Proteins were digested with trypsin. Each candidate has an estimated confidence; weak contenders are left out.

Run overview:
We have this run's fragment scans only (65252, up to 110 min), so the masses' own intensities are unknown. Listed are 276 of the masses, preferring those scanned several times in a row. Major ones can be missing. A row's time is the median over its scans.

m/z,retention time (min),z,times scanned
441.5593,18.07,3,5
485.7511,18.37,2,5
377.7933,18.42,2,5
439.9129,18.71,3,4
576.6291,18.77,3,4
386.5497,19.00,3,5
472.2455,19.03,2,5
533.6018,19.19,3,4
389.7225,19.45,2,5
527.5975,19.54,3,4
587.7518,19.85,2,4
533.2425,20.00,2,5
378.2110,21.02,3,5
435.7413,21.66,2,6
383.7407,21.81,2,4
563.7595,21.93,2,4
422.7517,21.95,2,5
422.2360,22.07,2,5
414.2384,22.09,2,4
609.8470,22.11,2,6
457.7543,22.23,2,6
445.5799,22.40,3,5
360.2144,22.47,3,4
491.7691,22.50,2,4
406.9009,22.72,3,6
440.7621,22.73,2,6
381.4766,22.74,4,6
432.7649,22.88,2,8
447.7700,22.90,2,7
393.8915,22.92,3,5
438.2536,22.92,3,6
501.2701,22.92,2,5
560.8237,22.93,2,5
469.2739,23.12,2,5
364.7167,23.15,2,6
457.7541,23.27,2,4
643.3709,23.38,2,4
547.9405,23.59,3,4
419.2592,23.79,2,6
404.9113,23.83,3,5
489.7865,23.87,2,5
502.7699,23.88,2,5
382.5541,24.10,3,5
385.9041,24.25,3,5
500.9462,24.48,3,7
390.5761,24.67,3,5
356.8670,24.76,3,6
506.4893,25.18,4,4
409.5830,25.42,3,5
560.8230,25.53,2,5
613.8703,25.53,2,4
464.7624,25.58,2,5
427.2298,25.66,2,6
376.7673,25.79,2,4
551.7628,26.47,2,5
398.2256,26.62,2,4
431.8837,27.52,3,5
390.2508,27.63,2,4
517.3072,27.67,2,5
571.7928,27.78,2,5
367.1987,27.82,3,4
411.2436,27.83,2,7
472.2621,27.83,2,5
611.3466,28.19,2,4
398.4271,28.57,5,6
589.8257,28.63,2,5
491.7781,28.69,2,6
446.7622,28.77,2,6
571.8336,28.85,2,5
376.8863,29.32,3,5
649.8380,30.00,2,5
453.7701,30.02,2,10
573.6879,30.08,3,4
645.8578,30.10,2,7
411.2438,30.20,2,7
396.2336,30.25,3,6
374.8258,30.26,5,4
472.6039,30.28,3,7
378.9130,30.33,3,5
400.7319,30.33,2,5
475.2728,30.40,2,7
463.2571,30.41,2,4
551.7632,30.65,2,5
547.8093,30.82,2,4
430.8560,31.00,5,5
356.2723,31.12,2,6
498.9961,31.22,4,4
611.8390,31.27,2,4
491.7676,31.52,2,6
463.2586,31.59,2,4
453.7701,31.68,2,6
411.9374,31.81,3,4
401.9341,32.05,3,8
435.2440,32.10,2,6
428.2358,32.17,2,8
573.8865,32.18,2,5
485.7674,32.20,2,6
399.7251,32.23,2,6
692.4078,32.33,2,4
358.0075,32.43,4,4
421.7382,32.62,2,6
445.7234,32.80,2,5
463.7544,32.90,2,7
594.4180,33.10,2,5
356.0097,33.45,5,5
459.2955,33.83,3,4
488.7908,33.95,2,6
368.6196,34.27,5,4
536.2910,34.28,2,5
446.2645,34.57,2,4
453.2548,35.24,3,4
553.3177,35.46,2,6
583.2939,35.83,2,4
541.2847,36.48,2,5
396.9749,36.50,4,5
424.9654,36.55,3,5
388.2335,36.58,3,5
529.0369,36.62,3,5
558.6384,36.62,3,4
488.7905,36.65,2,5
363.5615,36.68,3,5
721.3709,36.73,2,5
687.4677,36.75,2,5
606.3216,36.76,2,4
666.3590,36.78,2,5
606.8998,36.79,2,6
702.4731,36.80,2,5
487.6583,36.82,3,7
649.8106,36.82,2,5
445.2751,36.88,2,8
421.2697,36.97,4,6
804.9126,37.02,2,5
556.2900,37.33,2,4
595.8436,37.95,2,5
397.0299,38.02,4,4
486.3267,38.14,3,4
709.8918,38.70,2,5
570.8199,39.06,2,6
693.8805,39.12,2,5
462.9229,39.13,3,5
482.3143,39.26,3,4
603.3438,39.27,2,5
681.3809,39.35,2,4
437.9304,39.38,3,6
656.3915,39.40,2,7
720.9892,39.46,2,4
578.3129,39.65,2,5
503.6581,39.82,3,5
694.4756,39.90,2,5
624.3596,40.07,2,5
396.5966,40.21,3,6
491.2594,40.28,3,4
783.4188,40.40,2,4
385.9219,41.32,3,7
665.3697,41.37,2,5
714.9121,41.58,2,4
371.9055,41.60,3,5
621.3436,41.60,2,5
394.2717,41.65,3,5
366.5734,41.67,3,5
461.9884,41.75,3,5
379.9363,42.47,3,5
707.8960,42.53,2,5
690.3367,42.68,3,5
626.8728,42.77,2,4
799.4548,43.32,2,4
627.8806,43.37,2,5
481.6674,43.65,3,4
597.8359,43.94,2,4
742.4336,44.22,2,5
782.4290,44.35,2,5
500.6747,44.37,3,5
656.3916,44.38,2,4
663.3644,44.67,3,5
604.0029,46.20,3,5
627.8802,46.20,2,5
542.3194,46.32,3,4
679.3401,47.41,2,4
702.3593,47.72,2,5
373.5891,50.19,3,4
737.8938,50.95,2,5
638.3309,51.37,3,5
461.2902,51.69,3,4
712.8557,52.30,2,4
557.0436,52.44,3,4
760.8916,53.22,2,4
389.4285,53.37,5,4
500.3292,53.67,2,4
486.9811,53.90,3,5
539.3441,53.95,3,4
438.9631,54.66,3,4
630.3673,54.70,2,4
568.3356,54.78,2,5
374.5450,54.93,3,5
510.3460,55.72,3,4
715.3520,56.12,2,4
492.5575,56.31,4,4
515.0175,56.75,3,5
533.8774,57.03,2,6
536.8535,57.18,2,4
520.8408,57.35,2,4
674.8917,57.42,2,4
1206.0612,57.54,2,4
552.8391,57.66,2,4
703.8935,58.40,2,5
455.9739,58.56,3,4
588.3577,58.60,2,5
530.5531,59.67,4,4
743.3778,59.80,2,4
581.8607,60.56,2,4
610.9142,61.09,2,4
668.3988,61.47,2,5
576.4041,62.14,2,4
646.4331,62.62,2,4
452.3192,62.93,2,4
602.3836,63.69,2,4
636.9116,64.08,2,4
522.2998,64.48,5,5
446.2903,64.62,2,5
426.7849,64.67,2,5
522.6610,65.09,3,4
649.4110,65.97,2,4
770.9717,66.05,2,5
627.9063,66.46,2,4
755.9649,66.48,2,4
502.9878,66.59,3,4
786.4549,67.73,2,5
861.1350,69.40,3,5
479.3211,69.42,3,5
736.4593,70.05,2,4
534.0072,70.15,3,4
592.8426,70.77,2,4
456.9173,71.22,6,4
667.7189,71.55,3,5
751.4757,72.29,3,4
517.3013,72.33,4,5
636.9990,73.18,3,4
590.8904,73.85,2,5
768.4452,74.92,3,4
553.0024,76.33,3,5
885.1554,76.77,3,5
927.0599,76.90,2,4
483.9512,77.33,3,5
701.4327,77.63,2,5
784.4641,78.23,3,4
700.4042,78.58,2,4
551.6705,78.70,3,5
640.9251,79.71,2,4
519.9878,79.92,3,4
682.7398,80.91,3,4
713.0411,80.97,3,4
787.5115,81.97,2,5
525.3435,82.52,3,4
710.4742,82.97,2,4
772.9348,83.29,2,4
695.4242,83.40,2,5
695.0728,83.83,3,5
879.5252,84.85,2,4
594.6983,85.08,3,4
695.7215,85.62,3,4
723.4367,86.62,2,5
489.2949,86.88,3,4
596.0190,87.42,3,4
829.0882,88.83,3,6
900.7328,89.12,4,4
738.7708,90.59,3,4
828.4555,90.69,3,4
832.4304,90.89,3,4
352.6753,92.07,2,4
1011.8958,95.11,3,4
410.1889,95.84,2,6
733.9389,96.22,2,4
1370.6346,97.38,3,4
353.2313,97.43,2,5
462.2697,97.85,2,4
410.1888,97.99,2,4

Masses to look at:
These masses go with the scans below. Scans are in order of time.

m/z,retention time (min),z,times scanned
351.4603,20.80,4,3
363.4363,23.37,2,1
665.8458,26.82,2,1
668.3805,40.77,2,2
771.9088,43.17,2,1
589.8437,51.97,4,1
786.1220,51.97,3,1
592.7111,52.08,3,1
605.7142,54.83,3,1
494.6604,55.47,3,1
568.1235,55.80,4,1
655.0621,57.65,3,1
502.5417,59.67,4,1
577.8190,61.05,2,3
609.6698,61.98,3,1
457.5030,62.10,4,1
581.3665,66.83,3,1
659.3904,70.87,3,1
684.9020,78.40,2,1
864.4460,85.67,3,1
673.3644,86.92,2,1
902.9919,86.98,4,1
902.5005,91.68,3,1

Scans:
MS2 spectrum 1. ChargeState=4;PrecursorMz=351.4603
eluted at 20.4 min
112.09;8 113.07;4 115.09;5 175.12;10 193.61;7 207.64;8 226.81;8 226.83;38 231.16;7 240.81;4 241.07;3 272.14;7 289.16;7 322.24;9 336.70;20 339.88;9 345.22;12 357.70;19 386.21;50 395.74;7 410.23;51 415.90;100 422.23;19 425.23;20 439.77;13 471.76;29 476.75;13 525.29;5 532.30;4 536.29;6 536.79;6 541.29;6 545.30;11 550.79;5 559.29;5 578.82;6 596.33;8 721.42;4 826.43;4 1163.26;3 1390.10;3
Top hit: [TMTpro]-RVQ[Deamidated]TARPNR
How sure: 0.99
Next best: none close
Fragment assignments: 386.21 (y3) | 471.76 (y8++) | 422.23 (y7++) | 357.70 (y6++) | 345.22 (b3++) | 175.12 (y1) | 339.88 (b6+++) | 112.09 (imm(R-NH3)) | 596.33 (y5-NH3) | 395.74 (b4++) | 193.61 (y3++) | 289.16 (y2) | 272.14 (y2-NH3) | 231.16 (b1++) | 525.29 (y4-NH3)

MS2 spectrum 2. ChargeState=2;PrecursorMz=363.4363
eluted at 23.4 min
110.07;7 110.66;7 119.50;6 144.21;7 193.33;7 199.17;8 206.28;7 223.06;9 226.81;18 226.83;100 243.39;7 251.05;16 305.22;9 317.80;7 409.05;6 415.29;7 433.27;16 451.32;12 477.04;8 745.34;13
Top hit: none found

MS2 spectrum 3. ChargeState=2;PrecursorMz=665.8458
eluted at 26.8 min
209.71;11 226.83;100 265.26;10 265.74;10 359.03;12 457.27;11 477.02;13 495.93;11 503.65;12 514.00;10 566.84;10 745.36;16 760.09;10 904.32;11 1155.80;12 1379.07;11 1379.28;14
Top hit: no confident match

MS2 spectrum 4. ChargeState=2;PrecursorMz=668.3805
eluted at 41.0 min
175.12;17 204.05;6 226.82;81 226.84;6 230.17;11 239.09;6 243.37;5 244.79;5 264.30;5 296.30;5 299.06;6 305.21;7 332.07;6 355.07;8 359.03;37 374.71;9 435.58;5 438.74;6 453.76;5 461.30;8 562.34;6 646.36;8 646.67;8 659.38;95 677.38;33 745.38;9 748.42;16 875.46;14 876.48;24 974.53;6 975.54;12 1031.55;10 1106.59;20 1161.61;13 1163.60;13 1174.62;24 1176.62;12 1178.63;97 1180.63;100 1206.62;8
Top hit: [TMTpro]-GVTDAQVVSR
How sure: 0.99
Next best: none close
Fragment assignments: 659.38 (y6) | 677.38 (b4) | 876.48 (b6) | 175.12 (y1) | 748.42 (b5) | 875.46 (y8) | 975.54 (b7) | 461.30 (b2) | 305.21 (cleaved tag) | 974.53 (y9) | 562.34 (b3)

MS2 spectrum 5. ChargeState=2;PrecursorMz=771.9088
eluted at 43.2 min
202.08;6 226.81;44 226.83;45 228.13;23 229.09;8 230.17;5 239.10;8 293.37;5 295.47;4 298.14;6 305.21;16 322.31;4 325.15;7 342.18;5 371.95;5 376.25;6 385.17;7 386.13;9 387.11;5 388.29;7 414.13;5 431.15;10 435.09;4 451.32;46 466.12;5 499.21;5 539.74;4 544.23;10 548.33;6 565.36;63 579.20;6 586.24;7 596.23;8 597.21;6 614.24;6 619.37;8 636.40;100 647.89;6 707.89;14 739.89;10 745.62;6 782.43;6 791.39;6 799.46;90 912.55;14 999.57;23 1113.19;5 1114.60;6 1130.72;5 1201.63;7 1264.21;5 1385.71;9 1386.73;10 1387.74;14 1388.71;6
Top hit: INNSDSLYANK[TMTpro]
How sure: 0.99
Next best: none close
Fragment assignments: 636.40 (y3) | 799.46 (y4) | 565.36 (y2) | 451.32 (y1) | 999.57 (y6) | 228.13 (b2) | 305.21 (cleaved tag) | 912.55 (y5) | 431.15 (internal-NNSD) | 544.23 (b5) | 229.09 (internal-NN) | 619.37 (y3-NH3) | 1201.63 (y8) | 325.15 (b3-NH3) | 782.43 (y4-NH3) | 1114.60 (y7) | 548.33 (y2-NH3) | 202.08 (internal-NS) | 614.24 (b6-NH3) | 342.18 (b3)

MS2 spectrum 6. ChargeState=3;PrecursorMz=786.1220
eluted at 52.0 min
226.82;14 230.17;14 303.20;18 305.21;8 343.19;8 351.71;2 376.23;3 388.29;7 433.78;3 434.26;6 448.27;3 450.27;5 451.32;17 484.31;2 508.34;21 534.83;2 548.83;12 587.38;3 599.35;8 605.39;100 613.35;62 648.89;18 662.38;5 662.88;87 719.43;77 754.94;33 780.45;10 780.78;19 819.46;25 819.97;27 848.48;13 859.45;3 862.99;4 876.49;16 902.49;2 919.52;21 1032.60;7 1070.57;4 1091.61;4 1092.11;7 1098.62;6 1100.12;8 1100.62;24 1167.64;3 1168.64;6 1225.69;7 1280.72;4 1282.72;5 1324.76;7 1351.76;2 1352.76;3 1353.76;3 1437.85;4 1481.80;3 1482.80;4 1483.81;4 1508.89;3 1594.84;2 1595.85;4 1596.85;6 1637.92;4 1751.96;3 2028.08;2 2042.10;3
Top hit: [TMTpro]-EK[TMTpro]TEEVIAENPGK[TMTpro]
How sure: 0.99
Next best: none close
Fragment assignments: 605.39 (y3) | 662.88 (b6++) | 613.35 (b5++) | 754.94 (b8++) | 819.97 (b9++ 13C) | 819.46 (b9++) | 508.34 (y2) | 919.52 (y6) | 780.78 (precursor-NH3+++ 13C) | 303.20 (y3++) | 451.32 (y1) | 876.49 (b10++) | 848.48 (y5) | 548.83 (b4++) | 780.45 (precursor-NH3+++) | 305.21 (cleaved tag) | 1032.60 (y7) | 1324.76 (b6) | 1225.69 (b5) | 434.26 (b1) | 1437.85 (b7) | 1637.92 (b9) | 1751.96 (b10) | 433.78 (b2++) | 587.38 (y3-H2O) | 1508.89 (b8) | 351.71 (y4-NH3++) | 484.31 (b3++) | 902.49 (y6-NH3)

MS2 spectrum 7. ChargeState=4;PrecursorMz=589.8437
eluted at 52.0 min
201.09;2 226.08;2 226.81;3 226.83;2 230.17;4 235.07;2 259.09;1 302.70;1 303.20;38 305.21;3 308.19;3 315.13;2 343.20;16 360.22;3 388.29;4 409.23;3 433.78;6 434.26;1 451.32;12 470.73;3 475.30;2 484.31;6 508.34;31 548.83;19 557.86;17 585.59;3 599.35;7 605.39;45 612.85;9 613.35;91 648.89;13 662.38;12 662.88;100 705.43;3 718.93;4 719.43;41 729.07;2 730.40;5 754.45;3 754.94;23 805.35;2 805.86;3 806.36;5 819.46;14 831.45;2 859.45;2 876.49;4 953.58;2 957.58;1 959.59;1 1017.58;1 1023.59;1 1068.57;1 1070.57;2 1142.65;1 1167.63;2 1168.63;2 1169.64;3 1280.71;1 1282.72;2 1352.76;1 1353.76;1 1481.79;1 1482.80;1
The same neutral mass as scan 6, at another charge and at about the same time. Shared peaks include that scan's b6++, b8++, b9++, b10++, y1, y2, y3 and y3++.
Top hit: [TMTpro]-EK[TMTpro]TEEVIAENPGK[TMTpro]
How sure: 0.99
Next best: none close
Fragment assignments: 662.88 (b6++) | 613.35 (b5++) | 605.39 (y3) | 303.20 (y3++) | 508.34 (y2) | 754.94 (b8++) | 548.83 (b4++) | 819.46 (b9++) | 451.32 (y1) | 484.31 (b3++) | 433.78 (b2++) | 876.49 (b10++) | 585.59 (precursor-NH3++++) | 305.21 (cleaved tag) | 360.22 (y4++) | 201.09 (internal-AE) | 475.30 (b3-H2O++) | 315.13 (internal-AEN) | 831.45 (y5-NH3) | 434.26 (b1) | 259.09 (internal-EE)

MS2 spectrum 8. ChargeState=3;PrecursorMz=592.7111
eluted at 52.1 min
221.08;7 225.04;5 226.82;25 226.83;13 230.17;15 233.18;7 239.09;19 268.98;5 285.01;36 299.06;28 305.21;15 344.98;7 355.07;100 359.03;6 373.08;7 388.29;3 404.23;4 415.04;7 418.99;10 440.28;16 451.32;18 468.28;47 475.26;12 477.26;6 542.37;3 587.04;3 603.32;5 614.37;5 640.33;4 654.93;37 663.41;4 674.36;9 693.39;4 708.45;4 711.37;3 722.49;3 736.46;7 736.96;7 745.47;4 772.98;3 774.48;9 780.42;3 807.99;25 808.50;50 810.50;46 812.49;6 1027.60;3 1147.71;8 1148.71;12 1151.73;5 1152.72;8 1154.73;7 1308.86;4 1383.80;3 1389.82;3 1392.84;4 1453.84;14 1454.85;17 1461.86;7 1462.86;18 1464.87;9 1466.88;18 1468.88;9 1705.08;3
Top hit: [TMTpro]-YPQSLK[TMTpro]K[TMTpro]
How sure: 0.30
Next best: something else - 0.70
Fragment assignments: 468.28 (b1) | 654.93 (y6++) | 451.32 (y1) | 440.28 (a1) | 305.21 (cleaved tag) | 663.41 (b6++) | 693.39 (b3) | 542.37 (y4++) | 780.42 (b4) | 587.04 (precursor-NH3+++)

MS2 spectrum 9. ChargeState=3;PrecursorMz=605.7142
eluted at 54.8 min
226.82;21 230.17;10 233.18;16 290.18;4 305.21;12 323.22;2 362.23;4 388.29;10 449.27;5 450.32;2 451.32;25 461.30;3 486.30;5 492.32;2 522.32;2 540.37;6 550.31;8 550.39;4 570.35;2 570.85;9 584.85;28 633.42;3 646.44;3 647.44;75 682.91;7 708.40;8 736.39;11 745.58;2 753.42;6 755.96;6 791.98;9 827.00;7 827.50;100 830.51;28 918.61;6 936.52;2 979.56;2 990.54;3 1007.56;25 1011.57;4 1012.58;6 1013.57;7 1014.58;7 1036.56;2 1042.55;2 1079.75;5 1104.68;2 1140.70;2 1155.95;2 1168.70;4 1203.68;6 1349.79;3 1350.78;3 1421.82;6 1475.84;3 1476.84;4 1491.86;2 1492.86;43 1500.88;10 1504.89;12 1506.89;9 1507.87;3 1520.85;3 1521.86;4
Top hit: [TMTpro]-GSTWK[TMTpro]PVK[TMTpro]
How sure: 0.99
Next best: none close
Fragment assignments: 647.44 (y3) | 584.85 (b5++) | 451.32 (y1) | 305.21 (cleaved tag) | 736.39 (b4) | 708.40 (a4) | 550.31 (b3) | 682.91 (b7++) | 540.37 (y4++) | 1079.75 (y4) | 449.27 (b2) | 362.23 (b1) | 550.39 (y2) | 1168.70 (b5) | 633.42 (y5++) | 522.32 (a3) | 1140.70 (a5)

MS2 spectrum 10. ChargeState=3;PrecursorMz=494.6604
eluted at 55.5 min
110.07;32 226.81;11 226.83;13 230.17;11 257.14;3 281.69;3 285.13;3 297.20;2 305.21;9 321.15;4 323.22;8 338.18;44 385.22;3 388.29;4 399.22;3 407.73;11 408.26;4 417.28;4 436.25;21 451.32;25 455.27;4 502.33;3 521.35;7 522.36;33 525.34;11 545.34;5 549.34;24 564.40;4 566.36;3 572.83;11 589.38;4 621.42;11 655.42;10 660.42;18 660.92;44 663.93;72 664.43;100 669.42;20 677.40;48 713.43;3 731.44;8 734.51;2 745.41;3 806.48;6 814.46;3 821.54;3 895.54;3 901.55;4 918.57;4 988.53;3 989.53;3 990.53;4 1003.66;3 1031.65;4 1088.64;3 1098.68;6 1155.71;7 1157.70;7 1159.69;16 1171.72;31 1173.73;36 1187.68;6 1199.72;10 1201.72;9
Top hit: [TMTpro]-TRVSLGLK[TMTpro]
How sure: 0.90
Next best: none close
Fragment assignments: 451.32 (y1) | 621.42 (y3) | 305.21 (cleaved tag) | 731.44 (b4-NH3) | 545.34 (b2-NH3) | 901.55 (b6-NH3) | 564.40 (y2) | 1031.65 (b7) | 918.57 (b6) | 281.69 (b2++) | 1003.66 (a7) | 821.54 (y5) | 734.51 (y4)
Apparently also in the isolation window: [TMTpro]-MIQHFAK[TMTpro] (3+), giving 522.36 (y2) | 549.34 (b2) | 669.42 (y3) | 677.40 (b3) | 806.48 (y4) | 814.46 (b4)

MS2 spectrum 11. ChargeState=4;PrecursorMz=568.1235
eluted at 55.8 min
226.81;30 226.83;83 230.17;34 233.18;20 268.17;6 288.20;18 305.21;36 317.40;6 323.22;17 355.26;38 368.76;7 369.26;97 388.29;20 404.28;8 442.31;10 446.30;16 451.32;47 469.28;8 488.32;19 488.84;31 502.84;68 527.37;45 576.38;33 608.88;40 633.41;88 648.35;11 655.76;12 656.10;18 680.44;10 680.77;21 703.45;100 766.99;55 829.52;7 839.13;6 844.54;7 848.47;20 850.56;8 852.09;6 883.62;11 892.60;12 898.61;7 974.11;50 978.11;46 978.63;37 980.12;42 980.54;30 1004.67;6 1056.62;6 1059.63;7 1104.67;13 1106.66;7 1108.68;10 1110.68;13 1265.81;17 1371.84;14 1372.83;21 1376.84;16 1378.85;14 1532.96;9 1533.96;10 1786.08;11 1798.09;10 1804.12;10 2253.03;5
Top hit: [TMTpro]-K[TMTpro]PGLPDAVK[TMTpro]K[TMTpro]
How sure: 0.99
Next best: none close
Fragment assignments: 369.26 (b1++) | 633.41 (y6++) | 502.84 (b4++) | 766.99 (y9++) | 451.32 (y1) | 527.37 (y4++) | 608.88 (b6++) | 305.21 (cleaved tag) | 1265.81 (y6) | 446.30 (b3++) | 883.62 (y2) | 442.31 (y2++) | 1533.96 (y9 13C) | 1532.96 (y9) | 268.17 (internal-PGL) | 1004.67 (b4)

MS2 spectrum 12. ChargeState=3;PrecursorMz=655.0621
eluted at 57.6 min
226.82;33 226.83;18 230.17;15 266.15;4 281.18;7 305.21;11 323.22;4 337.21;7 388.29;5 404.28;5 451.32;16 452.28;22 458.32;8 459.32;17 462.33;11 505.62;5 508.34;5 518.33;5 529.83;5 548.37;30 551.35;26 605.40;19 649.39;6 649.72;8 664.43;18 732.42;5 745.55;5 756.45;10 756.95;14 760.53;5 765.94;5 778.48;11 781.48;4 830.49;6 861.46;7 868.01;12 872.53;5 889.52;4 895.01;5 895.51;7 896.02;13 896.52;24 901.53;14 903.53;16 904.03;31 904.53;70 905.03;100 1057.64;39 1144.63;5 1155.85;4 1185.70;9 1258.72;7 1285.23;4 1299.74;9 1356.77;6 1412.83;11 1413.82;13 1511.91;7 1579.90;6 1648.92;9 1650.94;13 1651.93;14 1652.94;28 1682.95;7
Top hit: [TMTpro]-FVLNQPANARPK[TMTpro]
How sure: 0.99
Next best: none close
Fragment assignments: 1057.64 (y7) | 548.37 (y2) | 551.35 (b2) | 452.28 (b1) | 664.43 (b3) | 451.32 (y1) | 756.95 (y11++ 13C) | 305.21 (cleaved tag) | 778.48 (b4) | 1412.83 (y10) | 756.45 (y11++) | 1299.74 (y9) | 1185.70 (y8) | 649.72 (precursor-NH3+++ 13C) | 1511.91 (y11) | 649.39 (precursor-NH3+++) | 872.53 (y5-NH3)

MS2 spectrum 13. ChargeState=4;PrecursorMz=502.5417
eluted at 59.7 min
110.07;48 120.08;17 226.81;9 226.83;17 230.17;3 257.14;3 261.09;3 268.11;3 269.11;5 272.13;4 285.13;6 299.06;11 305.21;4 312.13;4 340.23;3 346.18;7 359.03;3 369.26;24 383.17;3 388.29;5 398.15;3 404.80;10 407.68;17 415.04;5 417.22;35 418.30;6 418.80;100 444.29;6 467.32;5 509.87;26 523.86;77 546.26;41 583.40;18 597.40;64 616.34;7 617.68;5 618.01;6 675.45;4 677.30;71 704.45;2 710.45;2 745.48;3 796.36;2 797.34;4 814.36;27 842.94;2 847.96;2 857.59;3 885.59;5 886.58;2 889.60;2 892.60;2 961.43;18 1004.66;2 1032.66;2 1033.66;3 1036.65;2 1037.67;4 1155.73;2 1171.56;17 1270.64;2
Top hit: [TMTpro]-K[TMTpro]VPIFHMEAGNR
How sure: 0.99
Next best: none close
Fragment assignments: 418.80 (b2++) | 523.86 (b4++) | 677.30 (y6) | 597.40 (b5++) | 110.07 (imm(H)) | 546.26 (y5) | 417.22 (y4) | 814.36 (y7) | 369.26 (b1++) | 961.43 (y8) | 120.08 (imm(F)) | 407.68 (y7++) | 1171.56 (y10) | 346.18 (y3) | 444.29 (b6+++) | 285.13 (internal-FH) | 467.32 (b3++) | 269.11 (internal-HM) | 305.21 (cleaved tag) | 797.34 (y7-NH3) | 272.13 (y2-NH3) | 257.14 (internal-FH-CO) | 398.15 (internal-HME) | 261.09 (internal-ME) | 796.36 (y7-H2O)

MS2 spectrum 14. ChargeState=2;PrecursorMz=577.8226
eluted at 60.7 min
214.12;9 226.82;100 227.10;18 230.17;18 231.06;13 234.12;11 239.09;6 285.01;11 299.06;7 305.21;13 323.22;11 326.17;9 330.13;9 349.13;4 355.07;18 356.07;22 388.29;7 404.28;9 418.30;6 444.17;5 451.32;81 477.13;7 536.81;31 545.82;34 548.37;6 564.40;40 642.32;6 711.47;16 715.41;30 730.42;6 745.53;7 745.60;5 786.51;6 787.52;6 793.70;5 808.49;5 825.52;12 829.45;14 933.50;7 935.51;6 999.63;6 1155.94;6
Top hit: DDVNFLK[TMTpro]
How sure: 0.99
Next best: none close
Fragment assignments: 451.32 (y1) | 564.40 (y2) | 711.47 (y3) | 305.21 (cleaved tag) | 231.06 (b2) | 825.52 (y4) | 330.13 (b3) | 808.49 (y4-NH3) | 444.17 (b4)

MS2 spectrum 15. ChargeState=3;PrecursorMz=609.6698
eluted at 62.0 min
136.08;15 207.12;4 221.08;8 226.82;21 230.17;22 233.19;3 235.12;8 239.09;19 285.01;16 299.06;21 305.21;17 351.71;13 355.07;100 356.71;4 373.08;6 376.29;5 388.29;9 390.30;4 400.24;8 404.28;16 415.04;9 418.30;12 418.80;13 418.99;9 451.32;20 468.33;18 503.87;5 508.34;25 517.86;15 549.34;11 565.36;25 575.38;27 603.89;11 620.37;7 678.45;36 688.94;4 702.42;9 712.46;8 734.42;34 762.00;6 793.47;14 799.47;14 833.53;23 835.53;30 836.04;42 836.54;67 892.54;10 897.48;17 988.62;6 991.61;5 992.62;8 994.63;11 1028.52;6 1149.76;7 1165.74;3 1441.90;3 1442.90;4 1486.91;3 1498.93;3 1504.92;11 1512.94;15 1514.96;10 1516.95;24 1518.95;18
Top hit: [TMTpro]-IMANYMPHNK[TMTpro]
How sure: 0.99
Next best: none close
Fragment assignments: 734.42 (b4) | 565.36 (y2) | 451.32 (y1) | 305.21 (cleaved tag) | 897.48 (b5) | 136.08 (imm(Y)) | 351.71 (y3++) | 418.30 (b1) | 549.34 (b2) | 702.42 (y3) | 400.24 (y4++) | 620.37 (b3) | 1028.52 (b6) | 390.30 (a1)

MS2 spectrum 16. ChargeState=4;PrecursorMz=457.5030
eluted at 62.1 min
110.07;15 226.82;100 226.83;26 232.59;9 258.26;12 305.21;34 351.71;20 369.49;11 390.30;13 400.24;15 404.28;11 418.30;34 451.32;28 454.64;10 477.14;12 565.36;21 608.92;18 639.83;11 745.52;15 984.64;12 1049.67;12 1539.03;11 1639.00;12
The same neutral mass as scan 15, at another charge and at about the same time. Shared peaks include that scan's b1, y1, y2, y3++ and y4++.
Top hit: [TMTpro]-IMANYMPHNK[TMTpro]
How sure: 0.99
Next best: none close
Fragment assignments: 418.30 (b1) | 305.21 (cleaved tag) | 451.32 (y1) | 565.36 (y2) | 351.71 (y3++) | 110.07 (imm(H)) | 400.24 (y4++) | 390.30 (a1)

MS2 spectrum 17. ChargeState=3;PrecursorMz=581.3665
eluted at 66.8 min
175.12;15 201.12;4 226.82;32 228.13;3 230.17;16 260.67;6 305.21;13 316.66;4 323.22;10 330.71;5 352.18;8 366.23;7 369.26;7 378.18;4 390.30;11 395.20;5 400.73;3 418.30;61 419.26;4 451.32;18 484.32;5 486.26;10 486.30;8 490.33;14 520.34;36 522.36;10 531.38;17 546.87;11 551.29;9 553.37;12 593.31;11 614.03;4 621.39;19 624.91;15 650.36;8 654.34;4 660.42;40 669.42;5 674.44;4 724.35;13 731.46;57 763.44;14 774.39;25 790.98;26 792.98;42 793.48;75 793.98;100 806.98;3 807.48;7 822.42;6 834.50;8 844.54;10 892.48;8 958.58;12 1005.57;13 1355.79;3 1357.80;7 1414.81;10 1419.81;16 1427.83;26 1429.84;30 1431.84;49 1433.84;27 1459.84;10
Top hit: [TMTpro]-K[TMTpro]LQ[Deamidated]LVGVGYR
How sure: 0.90
Next best: none close
Fragment assignments: 624.91 (b6++) | 175.12 (y1) | 763.44 (y7) | 490.33 (b3++) | 305.21 (cleaved tag) | 1005.57 (y9) | 546.87 (b4++) | 551.29 (y5) | 892.48 (y8) | 650.36 (y6) | 369.26 (b1++) | 395.20 (y3) | 674.44 (b7++) | 378.18 (y3-NH3)

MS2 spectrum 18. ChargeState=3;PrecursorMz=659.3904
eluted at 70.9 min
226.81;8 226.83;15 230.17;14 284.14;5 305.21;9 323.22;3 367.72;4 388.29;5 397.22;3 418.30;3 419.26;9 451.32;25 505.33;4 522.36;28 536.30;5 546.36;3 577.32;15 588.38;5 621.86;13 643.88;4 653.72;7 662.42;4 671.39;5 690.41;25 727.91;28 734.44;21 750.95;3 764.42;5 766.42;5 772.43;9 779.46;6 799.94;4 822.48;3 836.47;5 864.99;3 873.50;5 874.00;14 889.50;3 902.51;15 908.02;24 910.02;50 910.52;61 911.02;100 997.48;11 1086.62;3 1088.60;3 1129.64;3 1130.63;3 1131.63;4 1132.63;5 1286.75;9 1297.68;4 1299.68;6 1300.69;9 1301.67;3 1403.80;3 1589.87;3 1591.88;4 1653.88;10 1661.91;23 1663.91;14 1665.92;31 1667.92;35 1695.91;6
Top hit: [TMTpro]-NGTLPWLRPDAK[TMTpro]
How sure: 0.99
Next best: none close
Fragment assignments: 522.36 (y2) | 727.91 (b10++) | 451.32 (y1) | 690.41 (b4) | 734.44 (y4) | 577.32 (b3) | 621.86 (b8++) | 419.26 (b1) | 305.21 (cleaved tag) | 1286.75 (y8) | 653.72 (precursor-NH3+++) | 779.46 (y11++) | 873.50 (y5-NH3) | 505.33 (y2-NH3) | 662.42 (a4) | 643.88 (y8++) | 367.72 (y4++) | 750.95 (y10++) | 1086.62 (b7) | 397.22 (internal-LPW)

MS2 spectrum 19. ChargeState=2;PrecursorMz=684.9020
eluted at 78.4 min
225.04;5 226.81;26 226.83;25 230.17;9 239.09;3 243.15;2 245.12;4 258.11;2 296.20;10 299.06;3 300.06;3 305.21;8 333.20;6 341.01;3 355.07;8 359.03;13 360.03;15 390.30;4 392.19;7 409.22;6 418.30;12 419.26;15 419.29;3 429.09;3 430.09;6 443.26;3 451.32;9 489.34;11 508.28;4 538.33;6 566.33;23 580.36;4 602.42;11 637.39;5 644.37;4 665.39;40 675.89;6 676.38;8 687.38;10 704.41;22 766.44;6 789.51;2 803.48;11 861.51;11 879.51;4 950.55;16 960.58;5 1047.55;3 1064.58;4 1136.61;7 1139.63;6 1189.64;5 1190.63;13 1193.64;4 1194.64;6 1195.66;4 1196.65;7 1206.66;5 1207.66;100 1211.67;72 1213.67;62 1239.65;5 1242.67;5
Top hit: [TMTpro]-NFVPVVFSR
How sure: 0.99
Next best: none close
Fragment assignments: 665.39 (b3) | 566.33 (b2) | 704.41 (y6) | 950.55 (y8) | 419.26 (b1) | 861.51 (b5) | 803.48 (y7) | 687.38 (y6-NH3) | 296.20 (internal-VPV) | 305.21 (cleaved tag) | 676.38 (precursor-NH3++) | 392.19 (y3-NH3) | 675.89 (precursor-H2O++) | 409.22 (y3) | 538.33 (a2) | 637.39 (a3) | 960.58 (b6) | 245.12 (y2-NH3) | 508.28 (y4) | 443.26 (internal-FVPV)

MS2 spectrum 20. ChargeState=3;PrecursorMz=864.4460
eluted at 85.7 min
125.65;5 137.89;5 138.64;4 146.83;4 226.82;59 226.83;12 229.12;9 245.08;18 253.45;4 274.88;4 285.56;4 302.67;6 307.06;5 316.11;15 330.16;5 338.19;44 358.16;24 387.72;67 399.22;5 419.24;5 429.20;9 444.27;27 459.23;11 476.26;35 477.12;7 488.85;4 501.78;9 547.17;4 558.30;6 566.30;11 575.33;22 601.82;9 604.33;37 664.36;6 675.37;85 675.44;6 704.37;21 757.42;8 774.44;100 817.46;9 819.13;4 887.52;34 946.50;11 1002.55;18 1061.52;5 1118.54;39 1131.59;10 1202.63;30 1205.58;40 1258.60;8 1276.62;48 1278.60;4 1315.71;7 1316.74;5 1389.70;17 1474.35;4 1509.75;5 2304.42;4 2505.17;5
Top hit: [TMTpro]-NGQAVLDEAIASGDEIEVGPFR
How sure: 0.99
Next best: none close
Fragment assignments: 774.44 (b5) | 675.37 (b4) | 1276.62 (y12) | 1205.58 (y11) | 1118.54 (y10) | 604.33 (b3) | 476.26 (y4) | 887.52 (b6) | 1202.63 (b9) | 358.16 (internal-LDE) | 575.33 (y5) | 704.37 (y6) | 245.08 (internal-DE) | 1002.55 (b7) | 1389.70 (y13) | 316.11 (internal-DEA) | 459.23 (y4-NH3) | 946.50 (y8) | 1131.59 (b8) | 817.46 (y7) | 429.20 (internal-LDEA) | 229.12 (internal-LD) | 757.42 (b5-NH3) | 1258.60 (y12-H2O) | 1315.71 (b10) | 558.30 (y5-NH3) | 1061.52 (y9) | 419.24 (y3) | 399.22 (internal-AVLD)

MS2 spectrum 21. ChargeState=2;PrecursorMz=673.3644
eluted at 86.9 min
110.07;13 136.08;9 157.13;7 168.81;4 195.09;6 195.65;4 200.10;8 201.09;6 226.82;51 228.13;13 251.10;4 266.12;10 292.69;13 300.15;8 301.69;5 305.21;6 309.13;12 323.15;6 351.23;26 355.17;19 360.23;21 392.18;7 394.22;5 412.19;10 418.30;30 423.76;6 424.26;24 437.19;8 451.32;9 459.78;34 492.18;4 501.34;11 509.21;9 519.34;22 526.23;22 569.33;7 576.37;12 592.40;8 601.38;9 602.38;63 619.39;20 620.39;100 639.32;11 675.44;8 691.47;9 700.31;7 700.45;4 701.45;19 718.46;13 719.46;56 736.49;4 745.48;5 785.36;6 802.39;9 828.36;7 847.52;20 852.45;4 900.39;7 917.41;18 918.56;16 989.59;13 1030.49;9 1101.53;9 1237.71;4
Top hit: none found
Part of the spectrum fits: [TMTpro]-ITTVQAAIDYINGHQA (3+), giving 355.17 (y3) | 412.19 (y4) | 519.34 (b2) | 526.23 (y5) | 620.39 (b3) | 639.32 (y6) | 719.46 (b4) | 802.39 (y7) | 847.52 (b5) | 917.41 (y8) | 918.56 (b6) | 989.59 (b7) | 1030.49 (y9) | 1101.53 (y10)

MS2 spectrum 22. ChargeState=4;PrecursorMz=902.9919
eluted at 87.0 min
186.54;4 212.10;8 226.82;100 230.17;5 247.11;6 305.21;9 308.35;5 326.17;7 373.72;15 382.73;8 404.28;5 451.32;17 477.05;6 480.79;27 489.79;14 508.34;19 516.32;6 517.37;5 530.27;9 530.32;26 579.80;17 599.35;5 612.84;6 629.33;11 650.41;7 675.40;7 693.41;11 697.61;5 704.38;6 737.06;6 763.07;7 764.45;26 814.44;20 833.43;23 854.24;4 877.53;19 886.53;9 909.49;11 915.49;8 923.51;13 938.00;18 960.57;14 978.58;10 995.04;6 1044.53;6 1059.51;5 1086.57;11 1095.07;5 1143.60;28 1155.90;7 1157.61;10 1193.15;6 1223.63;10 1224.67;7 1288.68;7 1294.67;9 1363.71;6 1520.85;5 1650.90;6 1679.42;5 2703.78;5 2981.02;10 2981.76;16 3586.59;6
Top hit: [TMTpro]-SLSTAITVM[Oxidation]VPNSLGPAELLAHYGTDAQK[TMTpro]
How sure: 0.99
Next best: none close
Fragment assignments: 1143.60 (y19++) | 764.45 (b5) | 877.53 (b6) | 938.00 (y15++) | 451.32 (y1) | 960.57 (b7-H2O) | 923.51 (y6) | 693.41 (b4) | 909.49 (y14++) | 1086.57 (y7) | 1223.63 (y8) | 978.58 (b7) | 1294.67 (y9) | 305.21 (cleaved tag) | 675.40 (b4-H2O) | 1224.67 (b9) | 650.41 (y3) | 704.38 (y10++) | 1193.15 (y20++) | 1363.71 (b24-NH3++) | 1095.07 (y18++)

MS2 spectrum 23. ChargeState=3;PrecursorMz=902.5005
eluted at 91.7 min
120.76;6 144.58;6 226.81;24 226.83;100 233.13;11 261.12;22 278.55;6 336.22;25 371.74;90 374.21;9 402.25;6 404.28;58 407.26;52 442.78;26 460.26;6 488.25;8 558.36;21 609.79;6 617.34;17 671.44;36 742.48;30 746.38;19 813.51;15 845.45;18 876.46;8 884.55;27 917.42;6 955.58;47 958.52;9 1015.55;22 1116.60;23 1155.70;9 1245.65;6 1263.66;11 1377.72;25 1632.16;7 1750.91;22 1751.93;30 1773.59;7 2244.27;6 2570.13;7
Top hit: [TMTpro]-VPGIAAAAPYINFTGLVESGANLR
How sure: 0.99
Next best: none close
Fragment assignments: 404.28 (b1) | 955.58 (b8) | 671.44 (b4) | 1751.93 (y16 13C) | 742.48 (b5) | 884.55 (b7) | 1377.72 (y13) | 1116.60 (y11) | 1750.91 (y16) | 261.12 (internal-PY) | 1015.55 (y10) | 558.36 (b3) | 746.38 (y7) | 845.45 (y8) | 617.34 (y6) | 813.51 (b6) | 1263.66 (y12) | 233.13 (internal-PY-CO) | 374.21 (internal-PYI) | 958.52 (y9) | 488.25 (internal-PYIN) | 1245.65 (y12-H2O) | 402.25 (y3)

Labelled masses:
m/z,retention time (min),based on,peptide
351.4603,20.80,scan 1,[TMTpro]-RVQ[Deamidated]TARPNR
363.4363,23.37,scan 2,unknown
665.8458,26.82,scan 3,unknown
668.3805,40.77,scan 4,[TMTpro]-GVTDAQVVSR
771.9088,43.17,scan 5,INNSDSLYANK[TMTpro]
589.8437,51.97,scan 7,[TMTpro]-EK[TMTpro]TEEVIAENPGK[TMTpro]
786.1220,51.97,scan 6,[TMTpro]-EK[TMTpro]TEEVIAENPGK[TMTpro]
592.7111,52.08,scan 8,[TMTpro]-YPQSLK[TMTpro]K[TMTpro] (only a guess)
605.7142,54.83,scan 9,[TMTpro]-GSTWK[TMTpro]PVK[TMTpro]
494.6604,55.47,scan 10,[TMTpro]-TRVSLGLK[TMTpro]
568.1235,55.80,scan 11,[TMTpro]-K[TMTpro]PGLPDAVK[TMTpro]K[TMTpro]
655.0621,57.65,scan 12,[TMTpro]-FVLNQPANARPK[TMTpro]
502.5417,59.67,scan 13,[TMTpro]-K[TMTpro]VPIFHMEAGNR
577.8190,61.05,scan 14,DDVNFLK[TMTpro]
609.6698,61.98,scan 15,[TMTpro]-IMANYMPHNK[TMTpro]
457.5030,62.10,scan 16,[TMTpro]-IMANYMPHNK[TMTpro]
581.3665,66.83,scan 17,[TMTpro]-K[TMTpro]LQ[Deamidated]LVGVGYR
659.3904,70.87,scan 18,[TMTpro]-NGTLPWLRPDAK[TMTpro]
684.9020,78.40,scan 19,[TMTpro]-NFVPVVFSR
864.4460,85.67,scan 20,[TMTpro]-NGQAVLDEAIASGDEIEVGPFR
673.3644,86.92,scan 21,unknown
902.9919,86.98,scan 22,[TMTpro]-SLSTAITVM[Oxidation]VPNSLGPAELLAHYGTDAQK[TMTpro]
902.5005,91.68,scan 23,[TMTpro]-VPGIAAAAPYINFTGLVESGANLR